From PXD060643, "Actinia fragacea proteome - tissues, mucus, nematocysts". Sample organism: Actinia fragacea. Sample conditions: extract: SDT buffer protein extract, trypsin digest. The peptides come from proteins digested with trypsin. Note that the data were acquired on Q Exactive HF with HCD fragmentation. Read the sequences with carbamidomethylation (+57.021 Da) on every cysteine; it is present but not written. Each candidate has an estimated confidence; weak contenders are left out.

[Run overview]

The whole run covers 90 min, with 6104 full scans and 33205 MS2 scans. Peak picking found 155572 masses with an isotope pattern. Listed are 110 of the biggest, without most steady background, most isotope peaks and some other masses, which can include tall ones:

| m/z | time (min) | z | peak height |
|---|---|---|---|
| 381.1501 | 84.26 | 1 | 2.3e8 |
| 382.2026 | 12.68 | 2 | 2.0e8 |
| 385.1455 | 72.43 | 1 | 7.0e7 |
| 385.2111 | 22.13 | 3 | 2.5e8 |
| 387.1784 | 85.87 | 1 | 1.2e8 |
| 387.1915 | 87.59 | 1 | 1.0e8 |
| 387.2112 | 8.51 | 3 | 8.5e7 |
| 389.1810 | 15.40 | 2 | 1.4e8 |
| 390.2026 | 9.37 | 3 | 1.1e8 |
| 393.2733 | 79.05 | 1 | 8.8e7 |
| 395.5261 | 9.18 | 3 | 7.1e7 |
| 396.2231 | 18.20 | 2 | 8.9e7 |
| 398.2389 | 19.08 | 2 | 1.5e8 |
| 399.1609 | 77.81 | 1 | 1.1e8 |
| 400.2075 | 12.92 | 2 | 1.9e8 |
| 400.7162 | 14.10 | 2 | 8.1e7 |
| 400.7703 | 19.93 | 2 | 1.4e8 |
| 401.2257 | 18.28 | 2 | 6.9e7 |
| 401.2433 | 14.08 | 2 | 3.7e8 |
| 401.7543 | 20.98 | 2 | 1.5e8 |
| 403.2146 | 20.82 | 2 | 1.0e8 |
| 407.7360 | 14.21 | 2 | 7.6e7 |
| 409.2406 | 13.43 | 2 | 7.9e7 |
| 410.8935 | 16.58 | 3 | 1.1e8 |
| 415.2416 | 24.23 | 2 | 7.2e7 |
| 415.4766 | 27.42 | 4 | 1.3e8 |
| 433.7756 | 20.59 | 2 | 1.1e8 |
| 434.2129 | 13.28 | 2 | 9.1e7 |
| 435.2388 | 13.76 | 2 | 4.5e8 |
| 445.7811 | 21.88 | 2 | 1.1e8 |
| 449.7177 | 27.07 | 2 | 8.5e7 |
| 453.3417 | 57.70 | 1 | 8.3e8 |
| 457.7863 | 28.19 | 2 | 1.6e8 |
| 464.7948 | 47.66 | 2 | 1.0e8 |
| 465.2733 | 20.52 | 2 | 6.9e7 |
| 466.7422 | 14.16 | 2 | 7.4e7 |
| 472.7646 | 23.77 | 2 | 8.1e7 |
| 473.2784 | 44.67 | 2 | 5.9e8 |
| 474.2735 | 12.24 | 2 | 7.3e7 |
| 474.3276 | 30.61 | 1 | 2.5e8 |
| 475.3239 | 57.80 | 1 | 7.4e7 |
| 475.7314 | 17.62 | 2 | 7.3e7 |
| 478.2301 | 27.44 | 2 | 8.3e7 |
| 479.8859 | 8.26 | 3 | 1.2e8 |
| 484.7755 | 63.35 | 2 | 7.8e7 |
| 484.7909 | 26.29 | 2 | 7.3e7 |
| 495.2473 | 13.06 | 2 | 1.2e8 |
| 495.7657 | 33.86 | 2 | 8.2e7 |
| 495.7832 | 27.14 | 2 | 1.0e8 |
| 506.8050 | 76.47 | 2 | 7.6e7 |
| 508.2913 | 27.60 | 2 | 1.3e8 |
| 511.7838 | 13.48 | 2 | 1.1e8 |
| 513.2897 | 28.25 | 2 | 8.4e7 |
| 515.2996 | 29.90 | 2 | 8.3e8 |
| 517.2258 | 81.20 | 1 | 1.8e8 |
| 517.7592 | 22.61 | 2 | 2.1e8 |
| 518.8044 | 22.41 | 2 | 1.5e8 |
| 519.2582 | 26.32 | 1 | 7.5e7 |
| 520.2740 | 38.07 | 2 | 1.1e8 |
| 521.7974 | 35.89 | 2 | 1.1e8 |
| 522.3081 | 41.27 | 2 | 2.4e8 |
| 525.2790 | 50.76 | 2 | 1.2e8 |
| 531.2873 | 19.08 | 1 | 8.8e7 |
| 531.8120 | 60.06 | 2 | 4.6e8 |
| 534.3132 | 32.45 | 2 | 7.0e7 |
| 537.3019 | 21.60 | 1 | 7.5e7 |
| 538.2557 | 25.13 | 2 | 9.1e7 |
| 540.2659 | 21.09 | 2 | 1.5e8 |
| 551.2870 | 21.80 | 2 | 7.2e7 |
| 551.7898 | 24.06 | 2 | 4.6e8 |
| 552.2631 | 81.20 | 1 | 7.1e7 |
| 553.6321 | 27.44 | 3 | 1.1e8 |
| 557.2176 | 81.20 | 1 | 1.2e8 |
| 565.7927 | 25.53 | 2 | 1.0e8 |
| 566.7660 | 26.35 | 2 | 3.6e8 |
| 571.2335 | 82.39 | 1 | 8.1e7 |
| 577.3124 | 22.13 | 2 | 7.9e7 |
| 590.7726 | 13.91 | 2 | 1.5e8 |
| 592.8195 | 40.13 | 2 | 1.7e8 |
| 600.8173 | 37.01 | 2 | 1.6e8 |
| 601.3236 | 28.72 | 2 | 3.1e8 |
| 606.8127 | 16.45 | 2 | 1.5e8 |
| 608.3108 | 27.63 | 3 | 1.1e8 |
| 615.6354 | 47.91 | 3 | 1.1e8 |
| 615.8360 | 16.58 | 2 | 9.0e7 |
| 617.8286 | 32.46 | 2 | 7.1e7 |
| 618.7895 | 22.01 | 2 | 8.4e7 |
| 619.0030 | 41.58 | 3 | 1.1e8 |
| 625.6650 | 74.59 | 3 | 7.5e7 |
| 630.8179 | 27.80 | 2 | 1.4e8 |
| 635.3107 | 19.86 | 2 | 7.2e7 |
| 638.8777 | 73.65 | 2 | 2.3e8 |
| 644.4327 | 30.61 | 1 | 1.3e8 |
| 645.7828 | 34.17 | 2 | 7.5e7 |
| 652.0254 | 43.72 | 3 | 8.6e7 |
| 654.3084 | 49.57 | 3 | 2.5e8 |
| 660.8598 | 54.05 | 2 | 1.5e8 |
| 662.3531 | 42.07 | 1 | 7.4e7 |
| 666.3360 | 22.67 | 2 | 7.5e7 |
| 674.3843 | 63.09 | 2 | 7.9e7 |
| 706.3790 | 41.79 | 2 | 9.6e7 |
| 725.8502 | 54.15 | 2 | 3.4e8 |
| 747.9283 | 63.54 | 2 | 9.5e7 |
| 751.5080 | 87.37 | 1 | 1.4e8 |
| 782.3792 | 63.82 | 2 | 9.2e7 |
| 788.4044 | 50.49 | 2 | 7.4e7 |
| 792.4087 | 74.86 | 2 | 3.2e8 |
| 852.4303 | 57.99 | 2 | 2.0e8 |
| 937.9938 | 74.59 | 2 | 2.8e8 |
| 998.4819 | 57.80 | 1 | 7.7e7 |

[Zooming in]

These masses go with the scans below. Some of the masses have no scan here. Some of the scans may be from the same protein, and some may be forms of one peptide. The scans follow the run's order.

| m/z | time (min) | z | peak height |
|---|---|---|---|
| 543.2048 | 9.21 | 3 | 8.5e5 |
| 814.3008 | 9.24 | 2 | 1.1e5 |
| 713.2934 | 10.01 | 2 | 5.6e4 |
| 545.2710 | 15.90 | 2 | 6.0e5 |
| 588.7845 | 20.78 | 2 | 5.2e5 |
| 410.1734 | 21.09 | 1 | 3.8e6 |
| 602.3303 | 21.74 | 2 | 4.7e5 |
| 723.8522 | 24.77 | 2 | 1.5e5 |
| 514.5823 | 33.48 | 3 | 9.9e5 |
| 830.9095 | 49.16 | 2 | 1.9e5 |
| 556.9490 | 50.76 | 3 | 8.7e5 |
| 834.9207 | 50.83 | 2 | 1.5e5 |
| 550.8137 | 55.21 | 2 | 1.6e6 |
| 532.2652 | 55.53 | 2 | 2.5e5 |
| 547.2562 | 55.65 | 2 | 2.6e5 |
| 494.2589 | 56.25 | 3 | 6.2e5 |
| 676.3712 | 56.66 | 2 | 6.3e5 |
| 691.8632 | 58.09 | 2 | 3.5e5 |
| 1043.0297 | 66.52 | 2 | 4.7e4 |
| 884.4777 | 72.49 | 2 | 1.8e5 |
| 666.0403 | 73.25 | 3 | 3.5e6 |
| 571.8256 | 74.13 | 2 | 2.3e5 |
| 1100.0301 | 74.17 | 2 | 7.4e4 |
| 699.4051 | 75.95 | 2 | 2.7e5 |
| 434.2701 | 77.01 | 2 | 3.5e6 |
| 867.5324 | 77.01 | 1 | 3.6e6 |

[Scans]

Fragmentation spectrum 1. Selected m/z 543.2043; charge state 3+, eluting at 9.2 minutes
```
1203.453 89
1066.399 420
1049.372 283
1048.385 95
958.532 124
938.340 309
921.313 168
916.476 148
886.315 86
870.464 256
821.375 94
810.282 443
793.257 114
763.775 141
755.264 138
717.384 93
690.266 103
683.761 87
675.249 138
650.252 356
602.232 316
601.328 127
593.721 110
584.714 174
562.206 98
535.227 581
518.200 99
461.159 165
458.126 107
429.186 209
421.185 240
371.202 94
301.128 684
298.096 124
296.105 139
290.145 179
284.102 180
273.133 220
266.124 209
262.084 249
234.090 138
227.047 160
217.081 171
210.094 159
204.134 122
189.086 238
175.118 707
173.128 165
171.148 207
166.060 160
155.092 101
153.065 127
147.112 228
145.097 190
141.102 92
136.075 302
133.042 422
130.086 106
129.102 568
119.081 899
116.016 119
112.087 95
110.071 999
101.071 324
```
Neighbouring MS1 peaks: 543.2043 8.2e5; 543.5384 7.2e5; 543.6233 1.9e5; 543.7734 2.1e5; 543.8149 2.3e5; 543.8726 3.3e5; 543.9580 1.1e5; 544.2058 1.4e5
Fragment assignments: 175.118 [y1 +R]; 290.145 [y2 +D]; 421.185 [y3 +M]; 535.227 [y4 +N]; 650.252 [y5 +D]; 810.282 [y6 +C]; 938.340 [y7 +Q]; 1066.399 [y8 +Q]; 1203.453 [y9 +H]; 602.232 [y9²⁺]; 683.761 [y10²⁺ +Y]; 763.775 [y11²⁺ +C]; 262.084 [b2 +TC]; 562.206 [b4 +YH]; 690.266 [b5 +Q]; 518.200 [y4-NH3]; 793.257 [y6-NH3]; 921.313 [y7-NH3]; 461.159 [y7-NH3²⁺]; 1048.385 [y8-H2O]; 1049.372 [y8-NH3]; 593.721 [y9-NH3²⁺]; 675.249 [y10-NH3²⁺]; 755.264 [y11-NH3²⁺]; 234.090 [a2]; 266.124 [internal HQ]; 273.133 [internal YH-CO]; 301.128 [internal YH]; 429.186 [internal YHQ]; 101.071 [imm(Q)]; 110.071 [imm(H)]; 112.087 [imm(R-NH3)]; 133.042 [imm(C(cam))]; 136.075 [imm(Y)]
Leading candidate: TCYHQQCDNMDR (99%)
Source protein: Uncharacterized protein LOC116286317 (LOC116286317, A0A6P8H7E4, Actinia tenebrosa)

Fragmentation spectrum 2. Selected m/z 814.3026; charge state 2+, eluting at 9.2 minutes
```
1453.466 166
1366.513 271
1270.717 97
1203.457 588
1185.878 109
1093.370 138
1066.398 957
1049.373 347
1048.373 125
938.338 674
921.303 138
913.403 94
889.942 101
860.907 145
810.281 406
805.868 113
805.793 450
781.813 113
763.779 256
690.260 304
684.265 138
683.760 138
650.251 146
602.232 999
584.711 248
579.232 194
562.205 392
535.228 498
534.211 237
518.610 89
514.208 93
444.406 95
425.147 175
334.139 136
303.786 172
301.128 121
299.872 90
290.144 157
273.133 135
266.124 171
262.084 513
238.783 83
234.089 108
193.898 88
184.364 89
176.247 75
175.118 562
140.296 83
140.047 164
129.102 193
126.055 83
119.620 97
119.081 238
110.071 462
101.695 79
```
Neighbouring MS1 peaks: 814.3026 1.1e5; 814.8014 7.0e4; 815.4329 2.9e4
The same neutral mass as scan 1, in a different charge state and at about the same time. Shared peaks include scan 1's y5, y6, y7, y8, y9, y9²⁺, y10²⁺ and y11²⁺.
Fragment assignments: 175.118 [y1 +R]; 290.144 [y2 +D]; 535.228 [y4 +NM]; 650.251 [y5 +D]; 810.281 [y6 +C]; 938.338 [y7 +Q]; 1066.398 [y8 +Q]; 1203.457 [y9 +H]; 602.232 [y9²⁺]; 1366.513 [y10 +Y]; 683.760 [y10²⁺]; 763.779 [y11²⁺ +C]; 262.084 [b2 +TC]; 425.147 [b3 +Y]; 562.205 [b4 +H]; 690.260 [b5 +Q]; 1093.370 [b8 +QCD]; 921.303 [y7-NH3]; 1049.373 [y8-NH3]; 234.089 [a2]; 534.211 [a4]; 805.793 [p-NH3²⁺]; 266.124 [internal HQ]; 273.133 [internal YH-CO]; 301.128 [internal YH]; 110.071 [imm(H)]; 684.265 [y10²⁺ M+1]
Leading candidate: TCYHQQCDNMDR (99%)
Source protein: Uncharacterized protein LOC116286317 (LOC116286317, A0A6P8H7E4, Actinia tenebrosa)

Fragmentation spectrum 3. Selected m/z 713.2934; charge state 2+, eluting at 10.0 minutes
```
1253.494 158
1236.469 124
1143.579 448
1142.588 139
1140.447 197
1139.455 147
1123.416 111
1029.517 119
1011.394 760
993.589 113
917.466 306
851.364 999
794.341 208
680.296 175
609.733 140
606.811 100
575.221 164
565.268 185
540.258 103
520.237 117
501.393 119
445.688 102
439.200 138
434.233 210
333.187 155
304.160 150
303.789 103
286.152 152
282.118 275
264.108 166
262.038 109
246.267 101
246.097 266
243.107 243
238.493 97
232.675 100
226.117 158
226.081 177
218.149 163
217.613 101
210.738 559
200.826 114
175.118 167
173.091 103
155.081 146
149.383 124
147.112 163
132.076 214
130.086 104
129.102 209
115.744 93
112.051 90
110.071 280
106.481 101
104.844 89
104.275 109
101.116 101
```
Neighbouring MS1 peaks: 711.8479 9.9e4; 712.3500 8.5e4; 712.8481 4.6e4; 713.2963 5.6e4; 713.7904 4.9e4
Fragment assignments: 175.118 [y1 +R]; 333.187 [y3 +SA]; 434.233 [y4 +T]; 565.268 [y5 +M]; 680.296 [y6 +D]; 794.341 [y7 +N]; 851.364 [y8 +G]; 1011.394 [y9 +C]; 1139.455 [y10 +Q]; 1253.494 [y11 +N]; 173.091 [b2 +AT]; 575.221 [b5 +NQC]; 1236.469 [y11-NH3]; 155.081 [b2-H2O]
Leading candidate: ATNQCGNDMTSAR (99%)
Source protein: Titin-like isoform X3 (LOC116288075, A0A6P8HDK5, Actinia tenebrosa)

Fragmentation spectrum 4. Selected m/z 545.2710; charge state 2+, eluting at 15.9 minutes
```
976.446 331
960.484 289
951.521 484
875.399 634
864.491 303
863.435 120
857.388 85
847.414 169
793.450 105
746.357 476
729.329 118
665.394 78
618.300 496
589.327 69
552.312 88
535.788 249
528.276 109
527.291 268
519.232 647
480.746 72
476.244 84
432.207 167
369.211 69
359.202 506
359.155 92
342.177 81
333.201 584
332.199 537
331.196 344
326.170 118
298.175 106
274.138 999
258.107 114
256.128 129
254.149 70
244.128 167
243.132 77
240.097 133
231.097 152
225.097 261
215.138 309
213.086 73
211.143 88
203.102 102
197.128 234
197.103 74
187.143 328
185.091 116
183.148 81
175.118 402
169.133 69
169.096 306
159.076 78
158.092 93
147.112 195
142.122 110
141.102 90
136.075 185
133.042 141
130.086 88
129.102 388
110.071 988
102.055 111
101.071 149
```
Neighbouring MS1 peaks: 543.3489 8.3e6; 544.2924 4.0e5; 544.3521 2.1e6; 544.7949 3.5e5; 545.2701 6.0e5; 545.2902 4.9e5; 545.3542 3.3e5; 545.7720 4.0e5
Fragment assignments: 175.118 [y1 +R]; 359.202 [y3 +PS]; 519.232 [y4 +C]; 618.300 [y5 +V]; 746.357 [y6 +Q]; 875.399 [y7 +E]; 976.446 [y8 +T]; 215.138 [b2 +LT]; 158.092 [y1-NH3]; 342.177 [y3-NH3]; 729.329 [y6-NH3]; 857.388 [y7-H2O]; 197.128 [b2-H2O]; 326.170 [b3-H2O]; 187.143 [a2]; 359.155 [internal TEQ]; 101.071 [imm(Q)]; 102.055 [imm(E)]; 133.042 [imm(C(cam))]
Leading candidate: LTEQVCPSR (99%)
Source protein: Uncharacterized protein LOC116286317 (LOC116286317, A0A6P8H7E4, Actinia tenebrosa)

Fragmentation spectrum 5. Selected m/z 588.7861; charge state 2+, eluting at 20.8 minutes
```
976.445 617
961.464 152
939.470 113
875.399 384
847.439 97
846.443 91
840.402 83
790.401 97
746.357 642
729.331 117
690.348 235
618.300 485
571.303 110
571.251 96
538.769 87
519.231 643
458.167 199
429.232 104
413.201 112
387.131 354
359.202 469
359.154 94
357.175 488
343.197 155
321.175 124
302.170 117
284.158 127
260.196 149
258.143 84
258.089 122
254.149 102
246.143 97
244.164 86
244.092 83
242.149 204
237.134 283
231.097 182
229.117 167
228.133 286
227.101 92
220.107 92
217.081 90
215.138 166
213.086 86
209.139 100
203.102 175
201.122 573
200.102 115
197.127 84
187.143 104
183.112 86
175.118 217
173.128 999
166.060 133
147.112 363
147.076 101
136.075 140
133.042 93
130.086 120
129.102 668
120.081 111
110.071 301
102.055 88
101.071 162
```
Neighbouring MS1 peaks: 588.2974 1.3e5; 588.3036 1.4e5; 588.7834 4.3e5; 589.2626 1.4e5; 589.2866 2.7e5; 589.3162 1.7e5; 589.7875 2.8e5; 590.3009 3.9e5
Against scan 4, the neutral mass is about 87.03 Da heavier. Shared peaks include scan 4's y1, y3, y4, y5, y6, y7 and y8. Moved by the same mass: that scan's b2 to 302.170 (b3 here).
Fragment assignments: 175.118 [y1 +R]; 359.202 [y3 +PS]; 519.231 [y4 +C]; 618.300 [y5 +V]; 746.357 [y6 +Q]; 875.399 [y7 +E]; 976.445 [y8 +T]; 201.122 [b2 +SL]; 302.170 [b3 +T]; 729.331 [y6-NH3]; 183.112 [b2-H2O]; 284.158 [b3-H2O]; 413.201 [b4-H2O]; 173.128 [a2]; 187.143 [internal LT-CO]; 197.127 [internal LT-H2O]; 203.102 [internal TE-CO]; 213.086 [internal TE-H2O]; 215.138 [internal LT]; 228.133 [internal QV]; 231.097 [internal TE]; 258.089 [internal CP]; 357.175 [internal EQV]; 359.154 [internal TEQ]; 101.071 [imm(Q)]; 102.055 [imm(E)]; 133.042 [imm(C(cam))]
Leading candidate: SLTEQVCPSR (99%)
Source protein: Uncharacterized protein LOC116286317 (LOC116286317, A0A6P8H7E4, Actinia tenebrosa)

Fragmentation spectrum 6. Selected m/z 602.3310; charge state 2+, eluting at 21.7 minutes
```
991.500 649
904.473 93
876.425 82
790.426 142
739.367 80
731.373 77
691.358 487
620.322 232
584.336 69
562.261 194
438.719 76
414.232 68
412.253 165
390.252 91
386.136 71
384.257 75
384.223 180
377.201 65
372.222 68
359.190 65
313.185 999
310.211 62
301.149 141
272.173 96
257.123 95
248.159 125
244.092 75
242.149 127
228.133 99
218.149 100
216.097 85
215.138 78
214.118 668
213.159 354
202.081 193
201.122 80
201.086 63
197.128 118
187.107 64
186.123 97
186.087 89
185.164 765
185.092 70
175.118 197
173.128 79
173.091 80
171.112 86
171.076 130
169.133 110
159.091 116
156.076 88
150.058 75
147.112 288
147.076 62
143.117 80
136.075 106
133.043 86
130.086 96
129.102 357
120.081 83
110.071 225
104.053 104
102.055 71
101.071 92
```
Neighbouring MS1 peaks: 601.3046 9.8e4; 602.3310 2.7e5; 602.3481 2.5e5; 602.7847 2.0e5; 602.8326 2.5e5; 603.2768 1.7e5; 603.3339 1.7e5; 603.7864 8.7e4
Fragment assignments: 147.112 [y1 +K]; 248.159 [y2 +T]; 377.201 [y3 +E]; 620.322 [y6 +GSV]; 691.358 [y7 +A]; 790.426 [y8 +V]; 904.473 [y9 +N]; 991.500 [y10 +S]; 213.159 [b2 +IV]; 414.232 [b4 +SN]; 584.336 [b6 +VA]; 129.102 [y1-H2O]; 130.086 [y1-NH3]; 359.190 [y3-H2O]; 185.164 [a2]; 216.097 [internal AGS]; 228.133 [internal VAG]; 301.149 [internal VSN]; 102.055 [imm(E)]
Leading candidate: IVSNVAGSVETK (99%)
Source protein: Titin-like isoform X3 (LOC116288075, A0A6P8HDK5, Actinia tenebrosa)

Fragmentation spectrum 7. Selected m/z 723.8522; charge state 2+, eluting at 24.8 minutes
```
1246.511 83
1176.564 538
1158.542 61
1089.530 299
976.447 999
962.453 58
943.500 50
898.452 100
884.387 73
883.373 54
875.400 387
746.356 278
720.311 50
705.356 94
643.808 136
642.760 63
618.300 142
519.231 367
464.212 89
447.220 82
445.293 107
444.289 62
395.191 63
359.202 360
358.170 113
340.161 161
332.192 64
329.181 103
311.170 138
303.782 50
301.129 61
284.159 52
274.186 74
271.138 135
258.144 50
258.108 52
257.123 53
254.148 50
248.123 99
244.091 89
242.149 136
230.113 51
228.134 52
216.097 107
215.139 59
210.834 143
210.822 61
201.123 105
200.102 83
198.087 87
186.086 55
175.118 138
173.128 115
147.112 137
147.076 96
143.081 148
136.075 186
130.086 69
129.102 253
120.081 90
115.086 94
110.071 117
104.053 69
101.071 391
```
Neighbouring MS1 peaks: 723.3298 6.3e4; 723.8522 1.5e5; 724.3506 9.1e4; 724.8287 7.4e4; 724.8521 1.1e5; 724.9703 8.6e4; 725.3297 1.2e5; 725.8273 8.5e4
Against scan 5, the neutral mass is about 270.13 Da heavier. Recurring here: that scan's y1, y3, y4, y5, y6, y7 and y8.
Fragment assignments: 175.118 [y1 +R]; 359.202 [y3 +PS]; 519.231 [y4 +C]; 618.300 [y5 +V]; 746.356 [y6 +Q]; 875.400 [y7 +E]; 976.447 [y8 +T]; 1089.530 [y9 +L]; 1176.564 [y10 +S]; 143.081 [b2 +AA]; 271.138 [b3 +Q]; 358.170 [b4 +S]; 1158.542 [y10-H2O]; 643.808 [y11-H2O²⁺]; 340.161 [b4-H2O]; 115.086 [a2]; 173.128 [internal SL-CO]; 198.087 [internal QS-H2O]; 200.102 [internal AQ]; 201.123 [internal SL]; 215.139 [internal LT]; 216.097 [internal QS]; 228.134 [internal QV]; 230.113 [internal EQ-CO]; 258.108 [internal EQ]; 311.170 [internal QSL-H2O]; 329.181 [internal QSL]; 101.071 [imm(Q)]
Leading candidate: AAQSLTEQVCPSR (99%)
Source protein: Uncharacterized protein LOC116286317 (LOC116286317, A0A6P8H7E4, Actinia tenebrosa)

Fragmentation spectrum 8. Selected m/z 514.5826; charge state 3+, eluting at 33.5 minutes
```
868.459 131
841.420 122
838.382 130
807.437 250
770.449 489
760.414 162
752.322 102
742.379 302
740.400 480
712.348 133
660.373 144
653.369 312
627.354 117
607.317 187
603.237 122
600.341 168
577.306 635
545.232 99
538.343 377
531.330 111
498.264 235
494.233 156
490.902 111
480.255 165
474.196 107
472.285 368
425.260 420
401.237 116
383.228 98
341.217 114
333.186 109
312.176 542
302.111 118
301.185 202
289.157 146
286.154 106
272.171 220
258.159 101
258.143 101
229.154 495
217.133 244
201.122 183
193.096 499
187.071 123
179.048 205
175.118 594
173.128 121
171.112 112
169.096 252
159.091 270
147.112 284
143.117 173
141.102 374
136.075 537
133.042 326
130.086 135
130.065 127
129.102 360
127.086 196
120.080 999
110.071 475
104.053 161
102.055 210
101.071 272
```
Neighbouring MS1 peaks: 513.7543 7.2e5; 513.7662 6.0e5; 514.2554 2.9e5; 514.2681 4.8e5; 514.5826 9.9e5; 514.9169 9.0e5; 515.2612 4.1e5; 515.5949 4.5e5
Fragment assignments: 175.118 [y1 +R]; 312.176 [y2 +H]; 425.260 [y3 +I]; 538.343 [y4 +L]; 653.369 [y5 +D]; 740.400 [y6 +S]; 868.459 [y7 +Q]; 490.902 [y12³⁺]; 169.096 [b2 +AP]; 545.232 [b5 +FDN]; 141.102 [a2]; 474.196 [internal PFDN]; 603.237 [internal PFDNE]; 101.071 [imm(Q)]; 102.055 [imm(E)]; 110.071 [imm(H)]; 120.080 [imm(F)]
Leading candidate: APFDNEQSDLIHR (99%)
Source protein: 26S proteasome non-ATPase regulatory subunit 12-like (LOC116295039, A0A6P8HTP9, Actinia tenebrosa)

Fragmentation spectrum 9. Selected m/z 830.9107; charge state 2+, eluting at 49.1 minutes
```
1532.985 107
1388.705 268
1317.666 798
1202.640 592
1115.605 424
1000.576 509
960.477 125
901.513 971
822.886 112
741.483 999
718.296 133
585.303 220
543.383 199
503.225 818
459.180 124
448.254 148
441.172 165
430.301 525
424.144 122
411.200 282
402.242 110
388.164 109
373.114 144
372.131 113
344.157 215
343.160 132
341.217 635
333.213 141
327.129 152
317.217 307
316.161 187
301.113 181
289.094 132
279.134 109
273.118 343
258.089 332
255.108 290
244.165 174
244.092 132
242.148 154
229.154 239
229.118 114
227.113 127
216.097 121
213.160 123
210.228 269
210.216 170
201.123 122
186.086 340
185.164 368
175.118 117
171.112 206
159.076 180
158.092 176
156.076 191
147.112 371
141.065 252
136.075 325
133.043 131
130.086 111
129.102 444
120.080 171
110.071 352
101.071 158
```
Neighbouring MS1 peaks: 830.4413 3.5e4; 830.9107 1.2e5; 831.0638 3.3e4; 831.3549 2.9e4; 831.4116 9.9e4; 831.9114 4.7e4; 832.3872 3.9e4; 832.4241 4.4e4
Fragment assignments: 147.112 [y1 +K]; 317.217 [y3 +GI]; 430.301 [y4 +L]; 543.383 [y5 +I]; 741.483 [y7 +PT]; 901.513 [y8 +C]; 1000.576 [y9 +V]; 1115.605 [y10 +D]; 1202.640 [y11 +S]; 1317.666 [y12 +D]; 1388.705 [y13 +A]; 159.076 [b2 +GT]; 273.118 [b3 +N]; 344.157 [b4 +A]; 459.180 [b5 +D]; 129.102 [y1-H2O]; 130.086 [y1-NH3]; 141.065 [b2-H2O]; 255.108 [b3-H2O]; 327.129 [b4-NH3]; 441.172 [b5-H2O]; 316.161 [a4]; 158.092 [internal NA-CO]; 171.112 [internal LG]; 186.086 [internal NA]; 216.097 [internal TN]; 258.089 [internal CP]; 301.113 [internal NAD]; 133.043 [imm(C(cam))]
Leading candidate: GTNADSDVCPTILGIK (99%)
Source protein: Delta-aminolevulinic acid dehydratase (LOC116296922, A0A6P8HWX5, Actinia tenebrosa)

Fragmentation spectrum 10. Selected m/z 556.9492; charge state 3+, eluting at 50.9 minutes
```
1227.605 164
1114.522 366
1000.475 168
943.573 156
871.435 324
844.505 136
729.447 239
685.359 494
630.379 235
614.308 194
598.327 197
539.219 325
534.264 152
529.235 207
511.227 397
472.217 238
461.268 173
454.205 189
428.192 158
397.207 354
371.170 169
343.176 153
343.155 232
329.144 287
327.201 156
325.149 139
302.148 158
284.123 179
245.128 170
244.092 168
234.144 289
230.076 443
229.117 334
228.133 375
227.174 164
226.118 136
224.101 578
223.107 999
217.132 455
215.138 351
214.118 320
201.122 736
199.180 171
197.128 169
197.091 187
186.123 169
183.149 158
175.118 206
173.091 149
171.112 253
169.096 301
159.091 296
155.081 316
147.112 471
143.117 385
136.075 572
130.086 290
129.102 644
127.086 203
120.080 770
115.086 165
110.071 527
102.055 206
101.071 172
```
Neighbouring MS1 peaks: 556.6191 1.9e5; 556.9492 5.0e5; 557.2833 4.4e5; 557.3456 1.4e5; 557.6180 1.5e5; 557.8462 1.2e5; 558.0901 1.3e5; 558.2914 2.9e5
Fragment assignments: 147.112 [y1 +K]; 234.144 [y2 +S]; 461.268 [y4 +NL]; 598.327 [y5 +H]; 685.359 [y6 +S]; 871.435 [y7 +W]; 1000.475 [y8 +E]; 1114.522 [y9 +N]; 1227.605 [y10 +L]; 614.308 [y10²⁺]; 214.118 [b2 +VN]; 329.144 [b3 +D]; 129.102 [y1-H2O]; 130.086 [y1-NH3]; 197.091 [b2-NH3]; 186.123 [a2]; 102.055 [imm(E)]; 110.071 [imm(H)]; 159.091 [imm(W)]
Leading candidate: VNDILNEWSHNLSK (99%)
Source protein: 26S proteasome non-ATPase regulatory subunit 12-like (LOC116295039, A0A6P8HTP9, Actinia tenebrosa)

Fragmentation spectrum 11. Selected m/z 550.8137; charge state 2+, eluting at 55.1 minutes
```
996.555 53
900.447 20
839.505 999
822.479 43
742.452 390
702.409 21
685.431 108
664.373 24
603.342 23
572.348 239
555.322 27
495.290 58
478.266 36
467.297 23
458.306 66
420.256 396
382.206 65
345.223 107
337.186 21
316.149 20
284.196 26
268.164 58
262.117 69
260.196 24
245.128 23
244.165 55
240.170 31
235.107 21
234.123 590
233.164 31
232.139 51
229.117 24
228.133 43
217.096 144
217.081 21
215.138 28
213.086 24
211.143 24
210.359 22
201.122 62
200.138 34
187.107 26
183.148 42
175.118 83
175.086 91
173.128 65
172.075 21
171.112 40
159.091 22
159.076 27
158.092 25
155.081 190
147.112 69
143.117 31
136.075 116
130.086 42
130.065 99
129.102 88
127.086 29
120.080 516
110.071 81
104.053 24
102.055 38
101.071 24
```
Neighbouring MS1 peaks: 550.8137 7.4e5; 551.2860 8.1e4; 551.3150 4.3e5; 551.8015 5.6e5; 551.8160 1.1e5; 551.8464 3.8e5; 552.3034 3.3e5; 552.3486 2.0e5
Fragment assignments: 175.118 [y1 +R]; 232.139 [y2 +G]; 345.223 [y3 +I]; 458.306 [y4 +I]; 572.348 [y5 +N]; 685.431 [y6 +I]; 742.452 [y7 +G]; 839.505 [y8 +P]; 420.256 [y8²⁺]; 262.117 [b2 +NF]; 158.092 [y1-NH3]; 555.322 [y5-NH3]; 822.479 [y8-NH3]; 234.123 [a2]; 127.086 [internal PG-CO]; 143.117 [internal GI-CO]; 155.081 [internal PG]; 171.112 [internal GI]; 200.138 [internal IN-CO]; 228.133 [internal IN]; 245.128 [internal FP]; 268.164 [internal PGI]; 284.196 [internal IIG]; 382.206 [internal PGIN]; 495.290 [internal PGINI]; 120.080 [imm(F)]
Leading candidate: NFPGINIIGR (99%)
Source protein: Uncharacterized protein LOC116286317 (LOC116286317, A0A6P8H7E4, Actinia tenebrosa)

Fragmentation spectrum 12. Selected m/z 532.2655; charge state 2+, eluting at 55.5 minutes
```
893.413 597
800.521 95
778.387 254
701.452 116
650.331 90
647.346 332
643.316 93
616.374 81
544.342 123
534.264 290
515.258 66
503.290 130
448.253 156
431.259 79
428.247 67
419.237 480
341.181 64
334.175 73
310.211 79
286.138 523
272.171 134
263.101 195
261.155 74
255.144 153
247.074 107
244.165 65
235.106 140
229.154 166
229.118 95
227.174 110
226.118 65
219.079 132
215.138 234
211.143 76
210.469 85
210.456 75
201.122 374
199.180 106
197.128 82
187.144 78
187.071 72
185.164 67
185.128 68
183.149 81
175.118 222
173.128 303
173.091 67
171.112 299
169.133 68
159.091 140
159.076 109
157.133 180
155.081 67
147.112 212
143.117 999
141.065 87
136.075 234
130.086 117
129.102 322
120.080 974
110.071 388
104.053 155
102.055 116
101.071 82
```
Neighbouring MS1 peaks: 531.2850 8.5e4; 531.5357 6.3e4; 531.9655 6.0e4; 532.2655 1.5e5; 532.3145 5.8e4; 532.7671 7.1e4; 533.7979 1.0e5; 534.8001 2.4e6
Fragment assignments: 175.118 [y1 +R]; 272.171 [y2 +P]; 419.237 [y3 +F]; 534.264 [y4 +D]; 647.346 [y5 +I]; 778.387 [y6 +M]; 893.413 [y7 +D]; 171.112 [b2 +GI]; 286.138 [b3 +D]; 255.144 [y2-NH3]; 143.117 [a2]; 201.122 [internal ID-CO]; 219.079 [internal DM-CO]; 229.118 [internal ID]; 235.106 [internal DF-CO]; 247.074 [internal DM]; 263.101 [internal DF]; 104.053 [imm(M)]; 120.080 [imm(F)]
Leading candidate: GIDMIDFPR (99%)
Source protein: cGMP-dependent protein kinase (LOC116289897, A0A6P8HC44, Actinia tenebrosa)

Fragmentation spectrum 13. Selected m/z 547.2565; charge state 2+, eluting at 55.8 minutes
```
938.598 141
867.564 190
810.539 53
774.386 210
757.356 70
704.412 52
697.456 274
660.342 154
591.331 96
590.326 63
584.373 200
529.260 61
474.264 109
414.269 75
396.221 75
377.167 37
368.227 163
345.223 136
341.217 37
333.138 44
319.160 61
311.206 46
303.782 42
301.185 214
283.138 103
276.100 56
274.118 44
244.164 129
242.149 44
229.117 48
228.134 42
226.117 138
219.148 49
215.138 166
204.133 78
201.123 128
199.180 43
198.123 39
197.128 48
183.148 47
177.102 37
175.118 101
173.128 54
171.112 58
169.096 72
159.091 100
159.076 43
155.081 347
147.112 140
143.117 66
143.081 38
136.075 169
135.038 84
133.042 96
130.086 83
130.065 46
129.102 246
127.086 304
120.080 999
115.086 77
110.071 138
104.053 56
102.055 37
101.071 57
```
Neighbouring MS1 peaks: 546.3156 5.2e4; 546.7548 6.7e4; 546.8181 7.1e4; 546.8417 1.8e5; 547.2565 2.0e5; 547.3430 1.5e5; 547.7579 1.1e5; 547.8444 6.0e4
Fragment assignments: 175.118 [y1 +R]; 345.223 [y3 +GL]; 474.264 [y4 +E]; 660.342 [y5 +W]; 774.386 [y6 +N]; 757.356 [y6-NH3]; 102.055 [imm(E)]; 120.080 [imm(F)]; 159.091 [imm(W)]
Leading candidate: DGFNWEGLR (90%)
Source protein: cGMP-dependent protein kinase (LOC116289897, A0A6P8HC44, Actinia tenebrosa)

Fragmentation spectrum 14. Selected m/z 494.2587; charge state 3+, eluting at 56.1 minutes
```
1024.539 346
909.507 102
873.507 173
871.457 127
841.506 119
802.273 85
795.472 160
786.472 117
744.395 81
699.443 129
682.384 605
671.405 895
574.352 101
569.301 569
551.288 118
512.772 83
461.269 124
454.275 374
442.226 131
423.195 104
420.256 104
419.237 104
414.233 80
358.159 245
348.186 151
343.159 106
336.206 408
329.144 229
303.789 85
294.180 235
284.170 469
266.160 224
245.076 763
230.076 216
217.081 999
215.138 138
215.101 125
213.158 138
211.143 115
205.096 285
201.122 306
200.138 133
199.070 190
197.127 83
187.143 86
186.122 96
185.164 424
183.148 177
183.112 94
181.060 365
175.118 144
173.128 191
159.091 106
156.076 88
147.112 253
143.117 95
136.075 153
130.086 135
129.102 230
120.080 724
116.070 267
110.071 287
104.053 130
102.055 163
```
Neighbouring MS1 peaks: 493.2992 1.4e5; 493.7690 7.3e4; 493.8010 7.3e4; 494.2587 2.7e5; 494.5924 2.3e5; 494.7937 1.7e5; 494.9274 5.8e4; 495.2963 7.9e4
Fragment assignments: no ion series assigned
Leading candidate: unidentified

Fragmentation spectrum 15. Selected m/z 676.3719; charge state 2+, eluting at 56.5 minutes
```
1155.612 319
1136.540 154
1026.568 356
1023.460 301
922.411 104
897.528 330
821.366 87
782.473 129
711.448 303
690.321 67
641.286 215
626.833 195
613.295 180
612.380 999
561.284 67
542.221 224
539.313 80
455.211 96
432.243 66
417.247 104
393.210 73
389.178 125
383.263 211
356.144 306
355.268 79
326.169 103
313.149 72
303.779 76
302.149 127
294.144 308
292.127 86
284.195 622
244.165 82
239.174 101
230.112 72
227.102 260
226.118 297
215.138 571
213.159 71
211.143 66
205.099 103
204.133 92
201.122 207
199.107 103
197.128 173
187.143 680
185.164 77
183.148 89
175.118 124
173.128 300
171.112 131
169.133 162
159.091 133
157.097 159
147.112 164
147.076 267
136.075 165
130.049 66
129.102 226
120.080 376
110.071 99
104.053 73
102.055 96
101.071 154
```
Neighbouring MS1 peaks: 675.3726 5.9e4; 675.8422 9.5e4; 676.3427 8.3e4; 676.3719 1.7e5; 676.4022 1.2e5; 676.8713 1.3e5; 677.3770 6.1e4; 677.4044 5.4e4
Fragment assignments: 175.118 [y1 +R]; 612.380 [y5]; 711.448 [y6 +V]; 897.528 [y7 +W]; 1026.568 [y8 +E]; 1155.612 [y9 +E]; 626.833 [y10²⁺ +P]; 197.128 [b2 +VP]; 326.169 [b3 +E]; 455.211 [b4 +E]; 641.286 [b5 +W]; 169.133 [a2]; 613.295 [a5]; 356.144 [internal PEE]; 542.221 [internal PEEW]; 102.055 [imm(E)]; 159.091 [imm(W)]
Leading candidate: VPEEWVPIINR (99%)
Source protein: Large proline-rich protein BAG6 (LOC116291962, A0A6P8HQV2, Actinia tenebrosa)

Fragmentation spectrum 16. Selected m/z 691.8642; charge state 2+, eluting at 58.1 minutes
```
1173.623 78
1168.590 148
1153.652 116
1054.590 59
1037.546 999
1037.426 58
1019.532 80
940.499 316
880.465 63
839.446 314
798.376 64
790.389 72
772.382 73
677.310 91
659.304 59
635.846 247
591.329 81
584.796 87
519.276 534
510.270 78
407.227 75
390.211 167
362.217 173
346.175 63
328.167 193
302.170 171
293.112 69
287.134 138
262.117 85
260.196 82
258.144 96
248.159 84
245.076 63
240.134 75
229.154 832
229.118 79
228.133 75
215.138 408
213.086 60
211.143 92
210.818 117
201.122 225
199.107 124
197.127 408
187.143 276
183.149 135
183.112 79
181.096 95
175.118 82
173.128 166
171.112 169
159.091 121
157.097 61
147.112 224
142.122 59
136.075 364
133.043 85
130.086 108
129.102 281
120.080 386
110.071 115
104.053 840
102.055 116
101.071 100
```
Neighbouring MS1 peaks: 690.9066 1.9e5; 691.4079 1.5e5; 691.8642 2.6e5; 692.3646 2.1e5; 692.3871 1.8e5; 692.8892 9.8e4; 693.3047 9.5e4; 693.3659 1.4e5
Fragment assignments: 147.112 [y1 +K]; 248.159 [y2 +T]; 591.329 [y5 +TEL]; 839.446 [y7 +FT]; 940.499 [y8 +T]; 1037.546 [y9 +P]; 519.276 [y9²⁺]; 1168.590 [y10 +M]; 584.796 [y10²⁺]; 215.138 [b2 +LT]; 346.175 [b3 +M]; 129.102 [y1-H2O]; 130.086 [y1-NH3]; 1019.532 [y9-H2O]; 510.270 [y9-H2O²⁺]; 197.127 [b2-H2O]; 328.167 [b3-H2O]; 187.143 [a2]; 171.112 [internal PT-CO]; 181.096 [internal PT-H2O]; 199.107 [internal PT]; 677.310 [internal PTFTTE]; 102.055 [imm(E)]; 104.053 [imm(M)]; 120.080 [imm(F)]
Leading candidate: LTMPTFTTELTK (99%)
Source protein: Titin-like isoform X3 (LOC116288075, A0A6P8HDK5, Actinia tenebrosa)

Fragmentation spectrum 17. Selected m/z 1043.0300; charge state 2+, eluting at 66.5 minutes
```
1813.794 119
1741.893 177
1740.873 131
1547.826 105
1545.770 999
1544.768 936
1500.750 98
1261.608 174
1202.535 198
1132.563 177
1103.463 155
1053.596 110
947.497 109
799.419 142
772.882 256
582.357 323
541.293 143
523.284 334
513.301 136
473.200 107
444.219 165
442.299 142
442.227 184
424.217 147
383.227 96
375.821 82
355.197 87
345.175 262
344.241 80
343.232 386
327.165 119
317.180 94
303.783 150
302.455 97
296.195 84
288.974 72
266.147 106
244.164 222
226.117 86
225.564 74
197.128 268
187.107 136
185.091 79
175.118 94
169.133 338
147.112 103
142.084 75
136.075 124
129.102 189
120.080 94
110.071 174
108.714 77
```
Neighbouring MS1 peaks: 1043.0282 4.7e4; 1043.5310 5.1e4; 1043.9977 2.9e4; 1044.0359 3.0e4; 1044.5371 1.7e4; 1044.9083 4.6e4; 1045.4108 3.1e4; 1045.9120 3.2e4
Fragment assignments: 147.112 [y1 +K]; 343.232 [y3 +PV]; 442.299 [y4 +V]; 799.419 [y7 +QNN(+0.98)]; 1132.563 [y9 +WF]; 1261.608 [y10 +E]; 1544.768 [y13 +PSV]; 772.882 [y13²⁺]; 1740.873 [y15 +PV]; 187.107 [b2 +VS]; 345.175 [b4 +GT]; 442.227 [b5 +P]; 541.293 [b6 +V]; 129.102 [y1-H2O]; 226.117 [b3-H2O]; 327.165 [b4-H2O]; 424.217 [b5-H2O]; 523.284 [b6-H2O]; 317.180 [a4]; 513.301 [a6]; 169.133 [internal PV-CO]; 185.091 [internal PS]; 197.128 [internal PV]; 296.195 [internal VPV]; 355.197 [internal GTPV]; 383.227 [internal VPSV]; 120.080 [imm(F)]; 1545.770 [y13 M+1]
Leading candidate: VSGTPVPSVEWFQNN(+0.98)VPVK (65%); VSGTPVPSVEWFQN(+0.98)NVPVK (25%); VSGTPVPSVEWFQ(+0.98)NNVPVK (10%)
Positional isomers that this scan does not fully resolve.
Source protein: Titin-like isoform X3 (LOC116288075, A0A6P8HDK5, Actinia tenebrosa)

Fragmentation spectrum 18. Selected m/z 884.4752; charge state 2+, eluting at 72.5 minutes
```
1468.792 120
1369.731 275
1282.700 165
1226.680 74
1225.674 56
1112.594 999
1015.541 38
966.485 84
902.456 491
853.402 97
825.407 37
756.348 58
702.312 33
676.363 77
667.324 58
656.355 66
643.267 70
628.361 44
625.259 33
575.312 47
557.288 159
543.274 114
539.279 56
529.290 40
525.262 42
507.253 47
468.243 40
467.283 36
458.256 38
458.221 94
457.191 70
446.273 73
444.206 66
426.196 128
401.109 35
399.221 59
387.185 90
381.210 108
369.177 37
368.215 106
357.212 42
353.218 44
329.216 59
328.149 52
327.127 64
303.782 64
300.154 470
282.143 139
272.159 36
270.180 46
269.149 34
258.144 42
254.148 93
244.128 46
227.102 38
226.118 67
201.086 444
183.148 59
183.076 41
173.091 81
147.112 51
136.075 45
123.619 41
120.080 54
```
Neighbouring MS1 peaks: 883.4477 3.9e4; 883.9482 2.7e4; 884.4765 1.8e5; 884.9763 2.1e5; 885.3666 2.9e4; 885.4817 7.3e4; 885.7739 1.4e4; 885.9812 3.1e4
Fragment assignments: 147.112 [y1 +K]; 446.273 [y3 +WL]; 575.312 [y4 +E]; 676.363 [y5 +T]; 902.456 [y7 +PE]; 1015.541 [y8 +L]; 1112.594 [y9 +P]; 1225.674 [y10 +L]; 1282.700 [y11 +G]; 1369.731 [y12 +S]; 1468.792 [y13 +V]; 201.086 [b2 +EA]; 300.154 [b3 +V]; 399.221 [b4 +V]; 543.274 [b6 +SG]; 656.355 [b7 +L]; 183.076 [b2-H2O]; 282.143 [b3-H2O]; 381.210 [b4-H2O]; 468.243 [b5-H2O]; 525.262 [b6-H2O]; 173.091 [a2]; 272.159 [a3]; 628.361 [a7]; 226.118 [internal VSG-H2O]; 227.102 [internal PE]; 244.128 [internal VSG]; 258.144 [internal SGL]; 270.180 [internal AVV]; 328.149 [internal PET]; 357.212 [internal AVVS]; 457.191 [internal PETE]; 643.267 [internal PETEW]; 667.324 [internal PLPETE]; 756.348 [internal PETEWL]; 1226.680 [y10 M+1]
Leading candidate: EAVVSGLPLPETEWLK (99%)
Source protein: Titin-like isoform X3 (LOC116288075, A0A6P8HDK5, Actinia tenebrosa)

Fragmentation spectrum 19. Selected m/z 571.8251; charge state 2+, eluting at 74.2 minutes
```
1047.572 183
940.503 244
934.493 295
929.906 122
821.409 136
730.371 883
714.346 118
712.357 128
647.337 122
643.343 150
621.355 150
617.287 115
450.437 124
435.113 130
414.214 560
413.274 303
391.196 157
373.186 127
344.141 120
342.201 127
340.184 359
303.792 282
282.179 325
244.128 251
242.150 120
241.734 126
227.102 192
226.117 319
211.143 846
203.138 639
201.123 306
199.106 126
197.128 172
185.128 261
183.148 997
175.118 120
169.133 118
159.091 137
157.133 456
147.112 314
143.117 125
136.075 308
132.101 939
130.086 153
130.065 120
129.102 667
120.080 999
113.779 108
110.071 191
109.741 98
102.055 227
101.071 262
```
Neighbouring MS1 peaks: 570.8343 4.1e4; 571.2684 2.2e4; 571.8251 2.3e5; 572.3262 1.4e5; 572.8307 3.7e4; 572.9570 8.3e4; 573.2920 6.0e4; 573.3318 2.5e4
Fragment assignments: 132.101 [y1 +I]; 203.138 [y2 +A]; 413.274 [y4 +PL]; 244.128 [b2 +DK]; 391.196 [b3 +F]; 617.287 [b5 +PE]; 730.371 [b6 +L]; 414.214 [b7²⁺ +P]; 940.503 [b8 +L]; 185.128 [y2-H2O]; 226.117 [b2-H2O]; 227.102 [b2-NH3]; 373.186 [b3-H2O]; 712.357 [b6-H2O]; 282.179 [internal PLA]; 340.184 [internal PEL]; 621.355 [internal PELPLA]; 102.055 [imm(E)]; 120.080 [imm(F)]
Leading candidate: DKFPELPLAI (99%)
Source protein: Delta-aminolevulinic acid dehydratase (LOC116296922, A0A6P8HWX5, Actinia tenebrosa)

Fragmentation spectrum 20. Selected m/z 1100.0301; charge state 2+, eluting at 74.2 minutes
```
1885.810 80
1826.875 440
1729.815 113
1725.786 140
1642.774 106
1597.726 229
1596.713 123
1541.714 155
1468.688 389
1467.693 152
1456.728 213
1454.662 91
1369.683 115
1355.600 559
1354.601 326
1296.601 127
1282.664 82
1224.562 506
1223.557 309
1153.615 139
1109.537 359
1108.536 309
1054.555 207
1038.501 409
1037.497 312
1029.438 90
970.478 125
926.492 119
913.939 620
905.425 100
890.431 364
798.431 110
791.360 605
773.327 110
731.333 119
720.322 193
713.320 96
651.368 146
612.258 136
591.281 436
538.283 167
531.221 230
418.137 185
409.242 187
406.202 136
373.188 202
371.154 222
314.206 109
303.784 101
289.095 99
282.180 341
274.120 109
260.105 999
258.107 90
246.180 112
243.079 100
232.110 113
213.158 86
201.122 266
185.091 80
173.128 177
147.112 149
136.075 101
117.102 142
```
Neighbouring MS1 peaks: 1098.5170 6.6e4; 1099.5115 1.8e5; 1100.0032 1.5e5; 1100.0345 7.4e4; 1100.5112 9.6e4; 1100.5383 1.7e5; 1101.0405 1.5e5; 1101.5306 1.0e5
Fragment assignments: 147.112 [y1 +K]; 246.180 [y2 +V]; 409.242 [y3 +Y]; 538.283 [y4 +E]; 651.368 [y5 +L]; 798.431 [y6 +F]; 926.492 [y7 +Q]; 1054.555 [y8 +Q]; 1153.615 [y9 +V]; 1282.664 [y10 +E]; 1369.683 [y11 +S]; 1456.728 [y12 +S]; 1642.774 [y14 +GE]; 1729.815 [y15 +S]; 1826.875 [y16 +P]; 913.939 [y16²⁺]; 970.478 [y17²⁺ +L]; 260.105 [b2 +VC]; 373.188 [b3 +L]; 905.425 [y16-NH3²⁺]; 232.110 [a2]; 371.154 [internal PSGE]; 136.075 [imm(Y)]
Leading candidate: VCLPSGESSEVQQFLEYVK (99%)
Source protein: non-specific serine/threonine protein kinase (LOC116294153, A0A6P8HY11, Actinia tenebrosa)

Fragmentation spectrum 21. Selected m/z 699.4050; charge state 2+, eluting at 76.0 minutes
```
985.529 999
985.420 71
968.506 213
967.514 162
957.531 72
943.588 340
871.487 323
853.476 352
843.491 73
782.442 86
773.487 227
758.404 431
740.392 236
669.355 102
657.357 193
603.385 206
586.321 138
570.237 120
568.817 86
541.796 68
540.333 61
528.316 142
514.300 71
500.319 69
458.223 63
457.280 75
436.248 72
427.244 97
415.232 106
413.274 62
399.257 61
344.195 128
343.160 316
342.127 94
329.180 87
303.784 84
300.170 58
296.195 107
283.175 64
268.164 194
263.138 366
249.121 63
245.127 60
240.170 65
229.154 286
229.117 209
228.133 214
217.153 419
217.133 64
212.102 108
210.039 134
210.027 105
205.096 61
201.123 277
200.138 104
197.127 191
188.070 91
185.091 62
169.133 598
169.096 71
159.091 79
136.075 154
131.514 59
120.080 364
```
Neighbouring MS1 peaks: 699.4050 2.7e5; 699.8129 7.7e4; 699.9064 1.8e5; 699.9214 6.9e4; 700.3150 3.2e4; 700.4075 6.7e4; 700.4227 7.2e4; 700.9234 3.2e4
Fragment assignments: 217.153 [y2 +VV]; 413.274 [y4 +PV]; 169.096 [b2 +AP]; 268.164 [b3 +V]; 415.232 [b4 +F]; 528.316 [b5 +L]; 657.357 [b6 +E]; 758.404 [b7 +T]; 871.487 [b8 +I]; 985.529 [b9 +N]; 740.392 [b7-H2O]; 853.476 [b8-H2O]; 967.514 [b9-H2O]; 968.506 [b9-NH3]; 240.170 [a3]; 500.319 [a5]; 843.491 [a8]; 957.531 [a9]; 169.133 [internal PV-CO]; 197.127 [internal PV]; 200.138 [internal IN-CO]; 212.102 [internal NP]; 228.133 [internal IN]; 296.195 [internal PVV]; 329.180 [internal TIN]; 344.195 [internal PVF]; 457.280 [internal PVFL]; 458.223 [internal ETIN]; 586.321 [internal PVFLE]; 120.080 [imm(F)]
Leading candidate: APVFLETINPVVV (98%)
Source protein: Titin-like isoform X3 (LOC116288075, A0A6P8HDK5, Actinia tenebrosa)

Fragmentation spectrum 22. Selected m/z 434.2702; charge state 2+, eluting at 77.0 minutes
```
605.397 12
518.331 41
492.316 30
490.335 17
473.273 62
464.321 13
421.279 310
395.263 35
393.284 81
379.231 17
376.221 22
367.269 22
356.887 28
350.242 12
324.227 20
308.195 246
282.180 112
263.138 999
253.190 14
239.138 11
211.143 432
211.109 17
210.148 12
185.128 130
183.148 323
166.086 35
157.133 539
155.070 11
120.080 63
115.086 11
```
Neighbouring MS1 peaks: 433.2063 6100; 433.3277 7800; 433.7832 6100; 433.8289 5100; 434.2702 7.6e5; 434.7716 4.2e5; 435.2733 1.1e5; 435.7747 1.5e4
Fragment assignments: 166.086 [y1 +F]; 263.138 [y2 +P]; 376.221 [y3 +L]; 473.273 [y4 +P]; 185.128 [b2 +AL]; 282.180 [b3 +P]; 395.263 [b4 +I]; 492.316 [b5 +P]; 605.397 [b6 +L]; 157.133 [a2]; 367.269 [a4]; 464.321 [a5]; 183.148 [internal LP-CO]; 211.143 [internal LP]; 308.195 [internal PIP]; 324.227 [internal LPI]; 421.279 [internal LPIP]; 518.331 [internal PIPLP]; 120.080 [imm(F)]
Leading candidate: ALPIPLPF (99%)
Source protein: Uncharacterized protein LOC116286317 (LOC116286317, A0A6P8H7E4, Actinia tenebrosa)

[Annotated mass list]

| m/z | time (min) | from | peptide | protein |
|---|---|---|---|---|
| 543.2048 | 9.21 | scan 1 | TCYHQQCDNMDR | Uncharacterized protein LOC116286317 (A0A6P8H7E4) |
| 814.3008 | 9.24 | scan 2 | TCYHQQCDNMDR | Uncharacterized protein LOC116286317 (A0A6P8H7E4) |
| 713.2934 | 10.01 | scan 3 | ATNQCGNDMTSAR | Titin-like isoform X3 (A0A6P8HDK5) |
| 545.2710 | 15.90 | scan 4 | LTEQVCPSR | Uncharacterized protein LOC116286317 (A0A6P8H7E4) |
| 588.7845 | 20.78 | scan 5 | SLTEQVCPSR | Uncharacterized protein LOC116286317 (A0A6P8H7E4) |
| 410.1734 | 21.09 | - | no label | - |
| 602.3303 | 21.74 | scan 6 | IVSNVAGSVETK | Titin-like isoform X3 (A0A6P8HDK5) |
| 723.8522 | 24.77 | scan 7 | AAQSLTEQVCPSR | Uncharacterized protein LOC116286317 (A0A6P8H7E4) |
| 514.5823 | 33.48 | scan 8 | APFDNEQSDLIHR | 26S proteasome non-ATPase regulatory subunit 12-like (A0A6P8HTP9) |
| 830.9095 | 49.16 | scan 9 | GTNADSDVCPTILGIK | Delta-aminolevulinic acid dehydratase (A0A6P8HWX5) |
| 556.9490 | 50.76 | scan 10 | VNDILNEWSHNLSK | 26S proteasome non-ATPase regulatory subunit 12-like (A0A6P8HTP9) |
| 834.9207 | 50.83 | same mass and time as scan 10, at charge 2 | VNDILNEWSHNLSK | 26S proteasome non-ATPase regulatory subunit 12-like (A0A6P8HTP9) |
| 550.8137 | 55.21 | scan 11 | NFPGINIIGR | Uncharacterized protein LOC116286317 (A0A6P8H7E4) |
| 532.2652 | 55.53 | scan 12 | GIDMIDFPR | cGMP-dependent protein kinase (A0A6P8HC44) |
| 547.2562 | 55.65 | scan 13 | DGFNWEGLR | cGMP-dependent protein kinase (A0A6P8HC44) |
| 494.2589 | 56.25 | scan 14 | no label | - |
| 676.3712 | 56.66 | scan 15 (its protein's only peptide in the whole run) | VPEEWVPIINR | Large proline-rich protein BAG6 (A0A6P8HQV2) (rests on one peptide) |
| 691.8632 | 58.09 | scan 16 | LTMPTFTTELTK | Titin-like isoform X3 (A0A6P8HDK5) |
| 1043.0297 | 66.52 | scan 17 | VSGTPVPSVEWFQNN(+0.98)VPVK (site uncertain) | Titin-like isoform X3 (A0A6P8HDK5) |
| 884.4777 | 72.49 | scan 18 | EAVVSGLPLPETEWLK | Titin-like isoform X3 (A0A6P8HDK5) |
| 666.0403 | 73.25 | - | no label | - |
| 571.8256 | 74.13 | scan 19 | DKFPELPLAI | Delta-aminolevulinic acid dehydratase (A0A6P8HWX5) |
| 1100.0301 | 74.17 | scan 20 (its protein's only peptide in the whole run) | VCLPSGESSEVQQFLEYVK | non-specific serine/threonine protein kinase (A0A6P8HY11) (rests on one peptide) |
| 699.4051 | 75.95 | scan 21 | APVFLETINPVVV | Titin-like isoform X3 (A0A6P8HDK5) |
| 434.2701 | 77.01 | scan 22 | ALPIPLPF | Uncharacterized protein LOC116286317 (A0A6P8H7E4) |
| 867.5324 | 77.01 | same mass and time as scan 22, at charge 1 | ALPIPLPF | Uncharacterized protein LOC116286317 (A0A6P8H7E4) |

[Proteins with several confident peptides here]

- Scans 1, 2, 4, 5, 7, 11 and 22: 6 peptides of Uncharacterized protein LOC116286317 (LOC116286317, A0A6P8H7E4, Actinia tenebrosa). These scans cover residues 76-85, 264-271, 321-332 and 351-363 of its 521 residues.
- Scans 3, 6, 16, 17, 18 and 21: 6 peptides of Titin-like isoform X3 (LOC116288075, A0A6P8HDK5, Actinia tenebrosa). These scans cover residues 2947-2962, 4492-4503, 4740-4752, 8892-8910, 8961-8972 and 12210-12222 of its 15255 residues.
- Scans 8 and 10: 2 peptides of 26S proteasome non-ATPase regulatory subunit 12-like (LOC116295039, A0A6P8HTP9, Actinia tenebrosa). These scans cover residues 285-297 and 426-439 of its 463 residues.
- Scans 9 and 19: 2 peptides of Delta-aminolevulinic acid dehydratase (LOC116296922, A0A6P8HWX5, Actinia tenebrosa). These scans cover residues 94-109 and 269-278 of its 332 residues.
- Scans 12 and 13: 2 peptides of cGMP-dependent protein kinase (LOC116289897, A0A6P8HC44, Actinia tenebrosa). These scans cover residues 702-710 and 749-757 of its 799 residues.